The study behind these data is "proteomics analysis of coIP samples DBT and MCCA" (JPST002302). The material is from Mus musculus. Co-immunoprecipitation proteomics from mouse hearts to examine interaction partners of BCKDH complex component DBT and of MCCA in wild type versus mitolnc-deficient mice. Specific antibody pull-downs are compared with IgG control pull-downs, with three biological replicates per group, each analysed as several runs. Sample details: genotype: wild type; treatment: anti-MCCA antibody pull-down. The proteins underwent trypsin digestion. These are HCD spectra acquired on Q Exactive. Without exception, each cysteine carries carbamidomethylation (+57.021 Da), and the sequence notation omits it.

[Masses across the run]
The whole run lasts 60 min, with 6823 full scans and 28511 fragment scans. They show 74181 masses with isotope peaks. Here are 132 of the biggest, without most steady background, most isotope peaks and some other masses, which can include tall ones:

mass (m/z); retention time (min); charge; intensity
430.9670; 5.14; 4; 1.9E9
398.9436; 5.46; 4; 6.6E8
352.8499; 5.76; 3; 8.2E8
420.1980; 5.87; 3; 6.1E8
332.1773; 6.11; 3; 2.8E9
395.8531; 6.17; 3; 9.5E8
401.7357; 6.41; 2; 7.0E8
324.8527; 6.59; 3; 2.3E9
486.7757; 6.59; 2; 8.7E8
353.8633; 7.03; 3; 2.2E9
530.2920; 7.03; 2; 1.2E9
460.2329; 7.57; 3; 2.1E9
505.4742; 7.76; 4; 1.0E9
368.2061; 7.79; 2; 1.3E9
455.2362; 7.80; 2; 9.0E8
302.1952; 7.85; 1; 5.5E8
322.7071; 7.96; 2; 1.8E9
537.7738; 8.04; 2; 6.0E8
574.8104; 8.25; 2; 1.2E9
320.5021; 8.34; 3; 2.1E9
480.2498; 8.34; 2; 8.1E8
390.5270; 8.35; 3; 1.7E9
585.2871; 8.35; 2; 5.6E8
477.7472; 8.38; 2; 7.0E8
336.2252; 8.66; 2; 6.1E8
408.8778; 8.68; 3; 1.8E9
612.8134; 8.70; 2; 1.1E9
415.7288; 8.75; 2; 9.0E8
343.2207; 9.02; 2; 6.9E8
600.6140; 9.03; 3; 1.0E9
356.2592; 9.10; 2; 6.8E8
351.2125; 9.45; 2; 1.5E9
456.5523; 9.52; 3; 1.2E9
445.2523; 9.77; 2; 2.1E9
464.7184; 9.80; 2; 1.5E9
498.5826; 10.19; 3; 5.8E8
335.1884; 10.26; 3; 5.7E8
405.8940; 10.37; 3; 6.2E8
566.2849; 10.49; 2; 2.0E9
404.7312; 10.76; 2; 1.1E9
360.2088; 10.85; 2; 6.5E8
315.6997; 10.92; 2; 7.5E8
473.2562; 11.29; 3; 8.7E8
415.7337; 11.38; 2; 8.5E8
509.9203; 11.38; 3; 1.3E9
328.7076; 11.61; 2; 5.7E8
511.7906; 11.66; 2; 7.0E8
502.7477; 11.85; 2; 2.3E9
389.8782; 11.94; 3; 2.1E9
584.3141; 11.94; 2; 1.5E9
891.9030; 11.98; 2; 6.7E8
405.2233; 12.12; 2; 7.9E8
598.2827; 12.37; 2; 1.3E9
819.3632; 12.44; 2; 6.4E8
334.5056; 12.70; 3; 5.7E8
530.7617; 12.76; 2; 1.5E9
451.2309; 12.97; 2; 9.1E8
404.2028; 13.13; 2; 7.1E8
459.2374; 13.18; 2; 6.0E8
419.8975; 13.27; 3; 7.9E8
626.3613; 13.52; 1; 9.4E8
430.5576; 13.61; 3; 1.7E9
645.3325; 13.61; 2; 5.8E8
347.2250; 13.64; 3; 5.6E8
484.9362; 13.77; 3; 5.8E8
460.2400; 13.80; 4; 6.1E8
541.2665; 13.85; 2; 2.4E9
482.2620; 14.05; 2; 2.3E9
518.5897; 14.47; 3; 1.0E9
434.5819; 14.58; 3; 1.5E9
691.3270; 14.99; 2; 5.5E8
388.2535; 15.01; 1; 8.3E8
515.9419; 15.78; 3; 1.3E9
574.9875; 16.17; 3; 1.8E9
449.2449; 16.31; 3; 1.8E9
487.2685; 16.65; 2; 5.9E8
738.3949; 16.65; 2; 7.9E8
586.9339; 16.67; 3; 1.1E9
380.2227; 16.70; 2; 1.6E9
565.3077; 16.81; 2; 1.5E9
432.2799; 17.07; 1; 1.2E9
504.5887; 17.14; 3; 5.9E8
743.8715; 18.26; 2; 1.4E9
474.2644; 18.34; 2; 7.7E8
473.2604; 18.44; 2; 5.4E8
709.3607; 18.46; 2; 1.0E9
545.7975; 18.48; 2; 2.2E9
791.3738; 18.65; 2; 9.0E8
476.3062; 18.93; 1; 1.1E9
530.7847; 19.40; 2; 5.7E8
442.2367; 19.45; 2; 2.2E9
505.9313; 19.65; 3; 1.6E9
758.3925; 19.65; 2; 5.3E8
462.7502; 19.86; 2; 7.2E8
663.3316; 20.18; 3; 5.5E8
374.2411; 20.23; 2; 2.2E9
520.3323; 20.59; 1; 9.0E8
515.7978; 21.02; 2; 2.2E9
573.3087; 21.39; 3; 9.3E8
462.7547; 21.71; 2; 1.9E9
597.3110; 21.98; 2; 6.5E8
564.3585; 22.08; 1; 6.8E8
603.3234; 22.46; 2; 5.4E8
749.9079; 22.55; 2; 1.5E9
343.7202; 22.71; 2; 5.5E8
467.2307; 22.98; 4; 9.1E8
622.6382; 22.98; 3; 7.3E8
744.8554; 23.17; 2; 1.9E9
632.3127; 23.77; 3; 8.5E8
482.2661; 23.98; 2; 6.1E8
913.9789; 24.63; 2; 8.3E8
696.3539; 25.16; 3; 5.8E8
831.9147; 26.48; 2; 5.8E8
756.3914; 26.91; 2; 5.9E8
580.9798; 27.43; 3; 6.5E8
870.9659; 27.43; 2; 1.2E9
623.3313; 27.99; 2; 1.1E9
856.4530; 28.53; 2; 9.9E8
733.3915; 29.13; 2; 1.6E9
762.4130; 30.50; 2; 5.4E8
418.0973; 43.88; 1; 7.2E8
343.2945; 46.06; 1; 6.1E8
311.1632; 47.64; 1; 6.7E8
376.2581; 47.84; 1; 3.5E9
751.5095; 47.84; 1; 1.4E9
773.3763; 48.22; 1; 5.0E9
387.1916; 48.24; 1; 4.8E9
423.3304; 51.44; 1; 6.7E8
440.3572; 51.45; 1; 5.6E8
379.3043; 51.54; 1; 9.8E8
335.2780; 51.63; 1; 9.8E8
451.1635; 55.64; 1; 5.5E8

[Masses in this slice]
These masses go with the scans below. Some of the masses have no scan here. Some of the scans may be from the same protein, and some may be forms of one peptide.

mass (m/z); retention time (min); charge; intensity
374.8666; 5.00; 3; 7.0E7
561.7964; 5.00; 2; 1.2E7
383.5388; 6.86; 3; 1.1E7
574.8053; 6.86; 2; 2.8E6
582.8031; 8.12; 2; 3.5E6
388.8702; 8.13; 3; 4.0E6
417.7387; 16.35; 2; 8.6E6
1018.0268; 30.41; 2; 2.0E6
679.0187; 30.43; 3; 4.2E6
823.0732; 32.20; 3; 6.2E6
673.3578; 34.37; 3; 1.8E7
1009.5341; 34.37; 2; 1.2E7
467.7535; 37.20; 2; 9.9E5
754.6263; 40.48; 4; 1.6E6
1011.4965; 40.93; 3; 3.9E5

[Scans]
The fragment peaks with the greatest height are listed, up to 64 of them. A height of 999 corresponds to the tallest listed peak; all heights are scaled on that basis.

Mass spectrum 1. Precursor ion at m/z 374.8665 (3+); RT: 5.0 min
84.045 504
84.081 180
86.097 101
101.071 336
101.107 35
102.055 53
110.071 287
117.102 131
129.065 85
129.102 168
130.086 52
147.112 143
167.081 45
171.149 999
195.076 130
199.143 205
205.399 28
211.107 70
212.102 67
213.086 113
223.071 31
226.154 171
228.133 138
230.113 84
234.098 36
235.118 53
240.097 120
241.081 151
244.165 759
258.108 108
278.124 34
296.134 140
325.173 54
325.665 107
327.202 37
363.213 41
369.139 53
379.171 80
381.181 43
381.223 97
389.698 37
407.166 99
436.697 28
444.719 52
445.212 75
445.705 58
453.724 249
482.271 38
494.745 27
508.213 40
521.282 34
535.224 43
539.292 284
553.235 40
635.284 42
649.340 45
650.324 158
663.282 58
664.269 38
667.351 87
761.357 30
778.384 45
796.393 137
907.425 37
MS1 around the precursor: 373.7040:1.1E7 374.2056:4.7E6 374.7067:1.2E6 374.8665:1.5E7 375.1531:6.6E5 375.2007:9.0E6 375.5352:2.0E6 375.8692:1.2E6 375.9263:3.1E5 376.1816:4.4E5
Hits:
  VVQEQGTHPK (99%)
Ion assignments:
mz,ion
147.11,y1 +K
244.17,y2 +P
381.22,y3 +H
482.27,y4 +T
539.29,y5 +G
667.35,y6 +Q
796.39,y7 +E
199.14,b2 +VV
327.20,b3 +Q
129.10,y1-H2O
130.09,y1-NH3
226.15,y2-H2O
363.21,y3-H2O
521.28,y5-H2O
649.34,y6-H2O
650.32,y6-NH3
325.17,y6-H2O++
325.67,y6-NH3++
778.38,y7-H2O
389.70,y7-H2O++
907.43,y8-NH3
453.72,y8-H2O++
171.15,a2
228.13,internal-VQ
230.11,internal-QE-CO
235.12,internal-HP
240.10,internal-QE-H2O
258.11,internal-QE
278.12,internal-GTH-H2O
296.13,internal-GTH
84.05,immonium E-H2O
84.08,immonium K-NH3
101.07,immonium Q
101.11,immonium K
102.06,immonium E
110.07,immonium H

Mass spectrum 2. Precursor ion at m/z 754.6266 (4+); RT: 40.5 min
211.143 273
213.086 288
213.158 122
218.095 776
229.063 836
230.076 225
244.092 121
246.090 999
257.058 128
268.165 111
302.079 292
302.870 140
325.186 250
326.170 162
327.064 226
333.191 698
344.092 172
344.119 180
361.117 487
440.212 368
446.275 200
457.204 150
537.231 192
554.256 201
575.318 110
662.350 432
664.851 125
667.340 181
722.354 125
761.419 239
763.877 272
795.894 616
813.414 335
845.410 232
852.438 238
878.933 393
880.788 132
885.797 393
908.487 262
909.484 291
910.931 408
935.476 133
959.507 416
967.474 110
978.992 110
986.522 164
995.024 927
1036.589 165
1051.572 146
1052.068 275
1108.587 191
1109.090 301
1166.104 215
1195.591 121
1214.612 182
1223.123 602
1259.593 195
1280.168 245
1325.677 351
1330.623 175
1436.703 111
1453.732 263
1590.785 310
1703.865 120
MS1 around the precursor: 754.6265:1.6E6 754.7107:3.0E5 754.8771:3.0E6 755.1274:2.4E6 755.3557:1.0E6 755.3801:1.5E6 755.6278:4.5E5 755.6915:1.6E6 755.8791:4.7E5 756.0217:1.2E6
Hits:
  NMDPLNDNIATLLHQSSDKFVSELWK (99%)
Ion assignments:
mz,ion
333.19,y2 +WK
446.28,y3 +L
575.32,y4 +E
662.35,y5 +S
761.42,y6 +V
908.49,y7 +F
1036.59,y8 +K
1325.68,y11 +SSD
1453.73,y12 +Q
1590.79,y13 +H
795.89,y13++
1703.87,y14 +L
852.44,y14++
959.51,y16++ +TL
995.02,y17++ +A
1051.57,y18++ +I
1108.59,y19++ +N
1166.10,y20++ +D
1223.12,y21++ +N
885.80,y23+++ +PL
246.09,b2 +NM
361.12,b3 +D
1436.70,y12-NH3
1214.61,y21-NH3++
229.06,b2-NH3
344.09,b3-NH3
218.10,a2
211.14,internal-PL
213.09,internal-DP
230.08,internal-ND
325.19,internal-PLN
326.17,internal-DPL
344.12,internal-NDN
440.21,internal-DPLN
457.20,internal-LNDN
554.26,internal-PLNDN
667.34,internal-PLNDNI
909.48,y7 isotope
1052.07,y18++ isotope
1109.09,y19++ isotope

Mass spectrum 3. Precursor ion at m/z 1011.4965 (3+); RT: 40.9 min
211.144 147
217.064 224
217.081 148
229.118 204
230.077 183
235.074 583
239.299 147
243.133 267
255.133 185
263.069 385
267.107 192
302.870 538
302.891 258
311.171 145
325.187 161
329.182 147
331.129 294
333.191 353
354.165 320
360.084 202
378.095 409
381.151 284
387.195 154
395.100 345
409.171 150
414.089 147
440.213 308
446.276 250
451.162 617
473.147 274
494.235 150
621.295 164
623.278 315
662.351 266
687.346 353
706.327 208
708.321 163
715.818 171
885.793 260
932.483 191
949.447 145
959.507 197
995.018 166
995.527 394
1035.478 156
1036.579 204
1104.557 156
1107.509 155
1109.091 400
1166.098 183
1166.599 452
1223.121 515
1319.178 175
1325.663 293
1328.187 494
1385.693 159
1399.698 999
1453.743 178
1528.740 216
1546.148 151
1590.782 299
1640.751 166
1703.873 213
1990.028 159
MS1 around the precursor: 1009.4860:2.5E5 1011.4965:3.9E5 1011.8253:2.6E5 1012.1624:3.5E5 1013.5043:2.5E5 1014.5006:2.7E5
Relative to scan 2, this peptide measures about 16.99 Da heavier. Recurring here: that scan's y12, y13, y14, y16++, y17++, y20++, y21++ and y23+++.
Hits:
  N(+0.98)M(+15.99)DPLNDNIATLLHQSSDKFVSELWK (99%)
Ion assignments:
mz,ion
333.19,y2 +WK
446.28,y3 +L
662.35,y5 +SE
1036.58,y8 +KFV
1325.66,y11 +SSD
1453.74,y12 +Q
1590.78,y13 +H
1703.87,y14 +L
959.51,y16++ +TL
995.02,y17++ +A
1166.10,y20++ +DNI
1223.12,y21++ +N
1328.19,y23++ +PL
885.79,y23+++
1385.69,y24++ +D
263.07,b2 +N(+0.98)M(+15.99)
378.10,b3 +D
1319.18,y23-H2O++
360.08,b3-H2O
235.07,a2
325.19,internal-PLN
440.21,internal-DPLN
1166.60,y20++ isotope

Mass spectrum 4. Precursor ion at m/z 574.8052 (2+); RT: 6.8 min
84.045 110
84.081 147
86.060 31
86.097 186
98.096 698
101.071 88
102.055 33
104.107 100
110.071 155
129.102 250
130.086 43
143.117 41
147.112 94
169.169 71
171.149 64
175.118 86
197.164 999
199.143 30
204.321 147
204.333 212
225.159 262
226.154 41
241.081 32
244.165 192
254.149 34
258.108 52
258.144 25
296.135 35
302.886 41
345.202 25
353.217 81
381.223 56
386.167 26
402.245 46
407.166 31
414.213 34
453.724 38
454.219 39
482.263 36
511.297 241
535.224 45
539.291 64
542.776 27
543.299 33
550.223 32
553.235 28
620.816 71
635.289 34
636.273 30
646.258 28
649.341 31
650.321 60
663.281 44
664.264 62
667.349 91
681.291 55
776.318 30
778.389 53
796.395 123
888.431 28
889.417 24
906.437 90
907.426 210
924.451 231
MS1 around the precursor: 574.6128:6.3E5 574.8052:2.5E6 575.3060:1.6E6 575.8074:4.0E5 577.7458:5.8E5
Against scan 1, this peptide measures about 26.02 Da heavier. Recurring here: that scan's y1, y2, y3, y5 and y7. Shifted by that mass: scan 1's b2 to 225.16, b3 to 353.22.
Hits:
  (+26.02)-VVQEQGTHPK (80%)
Ion assignments:
mz,ion
147.11,y1 +K
244.17,y2 +P
381.22,y3 +H
539.29,y5 +GT
796.40,y7 +EQ
924.45,y8 +Q
225.16,b2 +(+26.02)-VV
353.22,b3 +Q
482.26,b4 +E
129.10,y1-H2O
130.09,y1-NH3
226.15,y2-H2O
778.39,y7-H2O
906.44,y8-H2O
907.43,y8-NH3
453.72,y8-H2O++
454.22,y8-NH3++
98.10,a1
197.16,a2
258.11,internal-QE
296.14,internal-GTH
386.17,internal-QEQ
84.05,immonium E-H2O
84.08,immonium K-NH3
101.07,immonium Q
102.06,immonium E
110.07,immonium H

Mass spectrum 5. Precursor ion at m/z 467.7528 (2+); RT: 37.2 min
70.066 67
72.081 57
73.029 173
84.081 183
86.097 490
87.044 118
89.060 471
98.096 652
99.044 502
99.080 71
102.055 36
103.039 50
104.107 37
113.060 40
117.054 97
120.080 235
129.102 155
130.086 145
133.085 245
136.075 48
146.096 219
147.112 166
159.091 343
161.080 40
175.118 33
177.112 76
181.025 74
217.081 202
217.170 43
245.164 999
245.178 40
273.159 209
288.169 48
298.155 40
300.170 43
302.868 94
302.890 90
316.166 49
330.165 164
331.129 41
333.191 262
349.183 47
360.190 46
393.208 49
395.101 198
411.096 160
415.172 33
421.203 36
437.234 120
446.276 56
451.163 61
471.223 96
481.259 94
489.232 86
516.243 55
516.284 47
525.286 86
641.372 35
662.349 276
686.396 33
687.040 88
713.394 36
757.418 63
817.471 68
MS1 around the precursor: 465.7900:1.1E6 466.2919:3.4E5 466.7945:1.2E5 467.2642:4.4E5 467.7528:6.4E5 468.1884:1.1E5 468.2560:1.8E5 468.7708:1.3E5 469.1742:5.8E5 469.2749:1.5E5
Compared with scan 2, the neutral mass is about 2080.99 Da lighter. The peaks in common include that scan's y2, y3 and y5.
Hits:
  (+26.02)-FVSELWK (85%)
Ion assignments:
mz,ion
147.11,y1 +K
333.19,y2 +W
446.28,y3 +L
662.35,y5 +SE
273.16,b2 +(+26.02)-FV
360.19,b3 +S
489.23,b4 +E
129.10,y1-H2O
130.09,y1-NH3
316.17,y2-NH3
471.22,b4-H2O
146.10,a1
245.16,a2
217.08,internal-SE
300.17,internal-LW
330.17,internal-SEL
516.24,internal-SELW
72.08,immonium V
84.08,immonium K-NH3
86.10,immonium L/I
102.06,immonium E
120.08,immonium F
159.09,immonium W

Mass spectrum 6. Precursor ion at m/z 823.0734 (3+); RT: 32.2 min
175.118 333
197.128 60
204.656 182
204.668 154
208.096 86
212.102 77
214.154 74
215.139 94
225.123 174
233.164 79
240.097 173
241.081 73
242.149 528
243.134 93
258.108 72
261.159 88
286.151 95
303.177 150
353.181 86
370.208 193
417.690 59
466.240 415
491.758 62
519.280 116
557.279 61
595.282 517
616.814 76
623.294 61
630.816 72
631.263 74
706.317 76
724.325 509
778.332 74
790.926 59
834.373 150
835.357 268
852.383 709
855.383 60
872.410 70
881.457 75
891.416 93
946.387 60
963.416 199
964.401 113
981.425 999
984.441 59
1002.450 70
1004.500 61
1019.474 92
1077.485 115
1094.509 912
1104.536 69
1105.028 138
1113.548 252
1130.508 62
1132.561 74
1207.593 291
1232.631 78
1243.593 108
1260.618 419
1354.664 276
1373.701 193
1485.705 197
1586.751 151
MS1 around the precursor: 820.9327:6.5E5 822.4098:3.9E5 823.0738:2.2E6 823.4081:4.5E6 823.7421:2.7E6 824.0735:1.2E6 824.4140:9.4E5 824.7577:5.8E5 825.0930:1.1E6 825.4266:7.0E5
Hits:
  LQQLFNHTMFILEQEEYQR (99%)
Ion assignments:
mz,ion
175.12,y1 +R
303.18,y2 +Q
466.24,y3 +Y
595.28,y4 +E
724.33,y5 +E
852.38,y6 +Q
981.43,y7 +E
1094.51,y8 +L
1207.59,y9 +I
1354.66,y10 +F
1485.71,y11 +M
1586.75,y12 +T
242.15,b2 +LQ
370.21,b3 +Q
881.46,b7
491.76,b8++ +T
1113.55,b9 +M
557.28,b9++
1260.62,b10 +F
630.82,b10++
1373.70,b11 +I
286.15,y2-NH3
706.32,y5-H2O
834.37,y6-H2O
835.36,y6-NH3
417.69,y6-H2O++
963.42,y7-H2O
964.40,y7-NH3
1077.49,y8-NH3
984.44,y15-NH3++
1104.54,y17-H2O++
1105.03,y17-NH3++
225.12,b2-NH3
353.18,b3-NH3
1243.59,b10-NH3
214.15,a2
215.14,internal-LE-CO
233.16,internal-LF-CO
240.10,internal-EQ-H2O
243.13,internal-LE
258.11,internal-EQ
261.16,internal-LF

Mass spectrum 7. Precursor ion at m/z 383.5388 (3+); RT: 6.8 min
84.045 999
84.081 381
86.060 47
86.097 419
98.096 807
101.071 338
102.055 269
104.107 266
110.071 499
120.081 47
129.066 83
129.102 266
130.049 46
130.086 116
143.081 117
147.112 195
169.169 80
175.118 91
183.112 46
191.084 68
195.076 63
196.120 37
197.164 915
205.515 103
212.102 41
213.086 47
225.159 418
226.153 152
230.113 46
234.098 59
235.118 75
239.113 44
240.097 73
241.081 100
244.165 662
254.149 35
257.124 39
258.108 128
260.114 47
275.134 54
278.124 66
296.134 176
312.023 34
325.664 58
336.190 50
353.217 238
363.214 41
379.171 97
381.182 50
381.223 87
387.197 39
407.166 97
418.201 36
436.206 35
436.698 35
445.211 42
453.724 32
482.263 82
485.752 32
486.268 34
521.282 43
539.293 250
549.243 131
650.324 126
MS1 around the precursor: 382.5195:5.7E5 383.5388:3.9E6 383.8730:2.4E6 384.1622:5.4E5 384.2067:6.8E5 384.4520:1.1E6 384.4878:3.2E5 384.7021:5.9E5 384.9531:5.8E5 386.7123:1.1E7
Against scan 1, the neutral mass is about 26.02 Da heavier. The peaks in common include that scan's y1, y2, y3 and y5. Moved by the same mass: scan 1's b2 to 225.16, b3 to 353.22.
Hits:
  (+26.02)-VVQEQGTHPK (85%)
Ion assignments:
mz,ion
147.11,y1 +K
244.17,y2 +P
381.22,y3 +H
539.29,y5 +GT
225.16,b2 +(+26.02)-VV
353.22,b3 +Q
482.26,b4 +E
129.10,y1-H2O
130.09,y1-NH3
226.15,y2-H2O
363.21,y3-H2O
521.28,y5-H2O
325.66,y6-NH3++
453.72,y8-H2O++
336.19,b3-NH3
98.10,a1
197.16,a2
230.11,internal-QE-CO
235.12,internal-HP
239.11,internal-TH
240.10,internal-QE-H2O
258.11,internal-QE
278.12,internal-GTH-H2O
296.13,internal-GTH
84.05,immonium E-H2O
84.08,immonium K-NH3
101.07,immonium Q
102.06,immonium E
110.07,immonium H

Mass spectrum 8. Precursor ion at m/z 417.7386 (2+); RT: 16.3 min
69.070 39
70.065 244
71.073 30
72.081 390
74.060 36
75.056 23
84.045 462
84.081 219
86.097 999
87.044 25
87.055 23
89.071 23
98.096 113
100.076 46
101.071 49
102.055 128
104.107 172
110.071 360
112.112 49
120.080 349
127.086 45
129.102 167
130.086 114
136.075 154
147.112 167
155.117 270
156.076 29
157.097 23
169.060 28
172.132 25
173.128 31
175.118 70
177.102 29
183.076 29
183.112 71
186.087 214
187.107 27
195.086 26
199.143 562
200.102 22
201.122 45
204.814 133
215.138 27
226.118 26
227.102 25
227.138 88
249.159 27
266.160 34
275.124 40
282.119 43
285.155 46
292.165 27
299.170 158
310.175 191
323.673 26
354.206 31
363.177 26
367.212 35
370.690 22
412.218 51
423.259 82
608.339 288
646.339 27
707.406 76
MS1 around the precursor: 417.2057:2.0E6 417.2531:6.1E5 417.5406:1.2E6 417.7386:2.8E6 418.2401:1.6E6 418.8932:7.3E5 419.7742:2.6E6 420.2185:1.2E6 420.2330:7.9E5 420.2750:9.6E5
Hits:
  (+26.02)-TVGQLYK (90%)
Ion assignments:
mz,ion
147.11,y1 +K
310.18,y2 +Y
423.26,y3 +L
608.34,y5 +GQ
707.41,y6 +V
354.21,y6++
227.14,b2 +(+26.02)-TV
412.22,b4 +GQ
129.10,y1-H2O
130.09,y1-NH3
292.17,y2-H2O
100.08,a1
199.14,a2
157.10,internal-VG
186.09,internal-GQ
285.16,internal-VGQ
299.17,internal-GQL
72.08,immonium V
74.06,immonium T
84.05,immonium Q-NH3
84.08,immonium K-NH3
86.10,immonium L/I
101.07,immonium Q
136.08,immonium Y

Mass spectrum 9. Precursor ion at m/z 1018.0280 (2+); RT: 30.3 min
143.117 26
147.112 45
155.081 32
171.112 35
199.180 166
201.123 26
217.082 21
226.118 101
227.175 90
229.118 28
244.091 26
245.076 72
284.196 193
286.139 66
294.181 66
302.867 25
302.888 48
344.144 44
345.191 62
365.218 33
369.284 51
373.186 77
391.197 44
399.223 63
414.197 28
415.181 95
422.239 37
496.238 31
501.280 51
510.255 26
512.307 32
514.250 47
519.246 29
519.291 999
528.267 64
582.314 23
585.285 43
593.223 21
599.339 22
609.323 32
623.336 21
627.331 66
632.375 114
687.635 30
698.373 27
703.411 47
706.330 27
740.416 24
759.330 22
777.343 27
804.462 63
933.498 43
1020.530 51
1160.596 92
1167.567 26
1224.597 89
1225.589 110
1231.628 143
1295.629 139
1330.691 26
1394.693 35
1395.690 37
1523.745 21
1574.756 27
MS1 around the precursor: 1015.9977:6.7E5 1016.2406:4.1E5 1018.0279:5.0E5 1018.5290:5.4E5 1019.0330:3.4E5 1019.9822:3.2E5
Hits:
  IIGLDQ(+0.98)VAGM(+15.99)SETALPGAFK (90%)
  IIGLDQVAGM(+15.99)SETALPGAFK via the M+1 peak (5%)
Deamidation and a 13C precursor both add about 1 Da.
Ion assignments for the leading candidate:
mz,ion
147.11,y1 +K
294.18,y2 +F
365.22,y3 +A
422.24,y4 +G
519.29,y5 +P
632.38,y6 +L
703.41,y7 +A
804.46,y8 +T
933.50,y9 +E
1020.53,y10 +S
1167.57,y11 +M(+15.99)
1224.60,y12 +G
1295.63,y13 +A
1394.69,y14 +V
1523.75,y15 +Q(+0.98)
227.18,b2 +II
284.20,b3 +G
512.31,b5 +LD
740.42,b7 +Q(+0.98)V
1160.60,y12-CH4SO
1231.63,y13-CH4SO
1330.69,y14-CH4SO
1574.76,y16-CH4SO
623.34,b6-H2O
199.18,a2
143.12,internal-IG-CO
155.08,internal-PG
171.11,internal-IG
201.12,internal-LD-CO
217.08,internal-SE
226.12,internal-PGA
229.12,internal-LD
245.08,internal-DQ(+0.98)
286.14,internal-GLD
344.14,internal-DQ(+0.98)V
373.19,internal-PGAF
399.22,internal-IGLD
415.18,internal-GLDQ(+0.98)
1395.69,y14 isotope

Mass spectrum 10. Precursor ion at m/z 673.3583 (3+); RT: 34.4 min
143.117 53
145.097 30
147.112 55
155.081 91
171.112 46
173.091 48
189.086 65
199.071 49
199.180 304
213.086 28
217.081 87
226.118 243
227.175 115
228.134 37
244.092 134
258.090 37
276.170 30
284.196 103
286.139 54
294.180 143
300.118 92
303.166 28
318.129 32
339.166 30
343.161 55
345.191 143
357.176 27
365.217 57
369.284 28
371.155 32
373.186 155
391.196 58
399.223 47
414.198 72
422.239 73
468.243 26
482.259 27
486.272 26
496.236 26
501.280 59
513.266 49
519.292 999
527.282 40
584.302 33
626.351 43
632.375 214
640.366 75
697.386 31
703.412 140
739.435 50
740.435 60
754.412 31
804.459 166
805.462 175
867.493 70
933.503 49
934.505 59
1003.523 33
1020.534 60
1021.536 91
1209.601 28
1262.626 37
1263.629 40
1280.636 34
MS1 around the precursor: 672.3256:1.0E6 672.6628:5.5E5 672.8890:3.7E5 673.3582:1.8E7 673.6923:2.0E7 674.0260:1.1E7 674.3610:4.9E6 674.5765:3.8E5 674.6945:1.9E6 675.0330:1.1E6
Relative to scan 9, this peptide measures about 16.99 Da lighter. Recurring here: scan 9's y3, y4, y5, y6, y7, y8, y9 and y10.
Hits:
  IIGLDQVAGMSETALPGAFK (99%)
Ion assignments:
mz,ion
147.11,y1 +K
294.18,y2 +F
365.22,y3 +A
422.24,y4 +G
519.29,y5 +P
632.38,y6 +L
703.41,y7 +A
804.46,y8 +T
933.50,y9 +E
1020.53,y10 +S
227.18,b2 +II
284.20,b3 +G
640.37,b6 +LDQ
739.44,b7 +V
867.49,b9 +AG
276.17,y2-H2O
199.18,a2
143.12,internal-IG-CO
145.10,internal-TA-CO
155.08,internal-PG
171.11,internal-IG
173.09,internal-TA
189.09,internal-SE-CO
199.07,internal-SE-H2O
217.08,internal-SE
226.12,internal-PGA
228.13,internal-QV
244.09,internal-DQ
286.14,internal-GLD
300.12,internal-SET-H2O
318.13,internal-SET
343.16,internal-DQV
357.18,internal-LDQ
373.19,internal-PGAF
399.22,internal-IGLD
414.20,internal-GLDQ

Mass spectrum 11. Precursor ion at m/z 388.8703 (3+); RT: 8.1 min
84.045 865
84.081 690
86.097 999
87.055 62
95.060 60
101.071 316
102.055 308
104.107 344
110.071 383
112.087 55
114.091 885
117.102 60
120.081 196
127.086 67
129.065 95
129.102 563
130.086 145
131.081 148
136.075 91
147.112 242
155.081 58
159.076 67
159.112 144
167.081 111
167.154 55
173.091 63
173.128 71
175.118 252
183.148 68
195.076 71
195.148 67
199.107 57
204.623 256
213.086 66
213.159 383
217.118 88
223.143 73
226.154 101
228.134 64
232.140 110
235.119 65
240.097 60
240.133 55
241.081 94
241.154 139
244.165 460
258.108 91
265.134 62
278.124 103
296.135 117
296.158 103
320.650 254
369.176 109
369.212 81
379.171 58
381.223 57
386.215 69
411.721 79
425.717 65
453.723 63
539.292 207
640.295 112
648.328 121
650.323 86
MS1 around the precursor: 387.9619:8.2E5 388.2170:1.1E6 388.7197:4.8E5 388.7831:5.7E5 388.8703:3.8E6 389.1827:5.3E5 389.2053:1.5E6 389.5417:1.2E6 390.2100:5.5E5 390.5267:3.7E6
Compared with scan 1, this peptide measures about 42.01 Da heavier. Shared peaks include scan 1's y1, y2, y3 and y5. Moved by the same mass: that scan's b2 to 241.15, b3 to 369.21.
Hits:
  (+42.01)-VVQEQGTHPK (85%)
Ion assignments:
mz,ion
147.11,y1 +K
244.17,y2 +P
381.22,y3 +H
539.29,y5 +GT
241.15,b2 +(+42.01)-VV
369.21,b3 +Q
129.10,y1-H2O
130.09,y1-NH3
226.15,y2-H2O
650.32,y6-NH3
453.72,y8-H2O++
223.14,b2-H2O
114.09,a1
213.16,a2
278.12,internal-GTH-H2O
296.14,internal-GTH
84.05,immonium E-H2O
84.08,immonium K-NH3
101.07,immonium Q
102.06,immonium E
110.07,immonium H

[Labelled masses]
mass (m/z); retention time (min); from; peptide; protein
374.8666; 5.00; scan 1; VVQEQGTHPK; Myh9
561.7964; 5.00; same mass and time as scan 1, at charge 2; VVQEQGTHPK; Myh9
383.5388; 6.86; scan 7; (+26.02)-VVQEQGTHPK; Myh9
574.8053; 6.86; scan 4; (+26.02)-VVQEQGTHPK (uncertain); Myh9, if the peptide is right
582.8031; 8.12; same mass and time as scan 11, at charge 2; (+42.01)-VVQEQGTHPK; Myh9
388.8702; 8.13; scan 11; (+42.01)-VVQEQGTHPK; Myh9
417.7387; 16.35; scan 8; (+26.02)-TVGQLYK; Myh9 (or a close relative)
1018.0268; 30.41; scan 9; IIGLDQ(+0.98)VAGM(+15.99)SETALPGAFK; Myh9
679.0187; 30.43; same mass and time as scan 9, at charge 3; IIGLDQ(+0.98)VAGM(+15.99)SETALPGAFK; Myh9
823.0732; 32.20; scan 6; LQQLFNHTMFILEQEEYQR; Myh9 (or a close relative)
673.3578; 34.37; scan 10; IIGLDQVAGMSETALPGAFK; Myh9
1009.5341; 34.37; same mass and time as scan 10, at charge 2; IIGLDQVAGMSETALPGAFK; Myh9
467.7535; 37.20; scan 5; (+26.02)-FVSELWK; Myh9
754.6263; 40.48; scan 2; NMDPLNDNIATLLHQSSDKFVSELWK; Myh9
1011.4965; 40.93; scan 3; N(+0.98)M(+15.99)DPLNDNIATLLHQSSDKFVSELWK; Myh9

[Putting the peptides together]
- Scans 1, 2, 3, 5, 6, 7, 8, 9, 10 and 11: 6 peptides of Myosin-9 (Myh9, Q8VDD5). These scans cover residues 476-494, 546-555, 588-613, 618-637 and 645-651 of its 1960 residues. 2 of the peptides could also come from a close relative. Scan 4 may belong here too.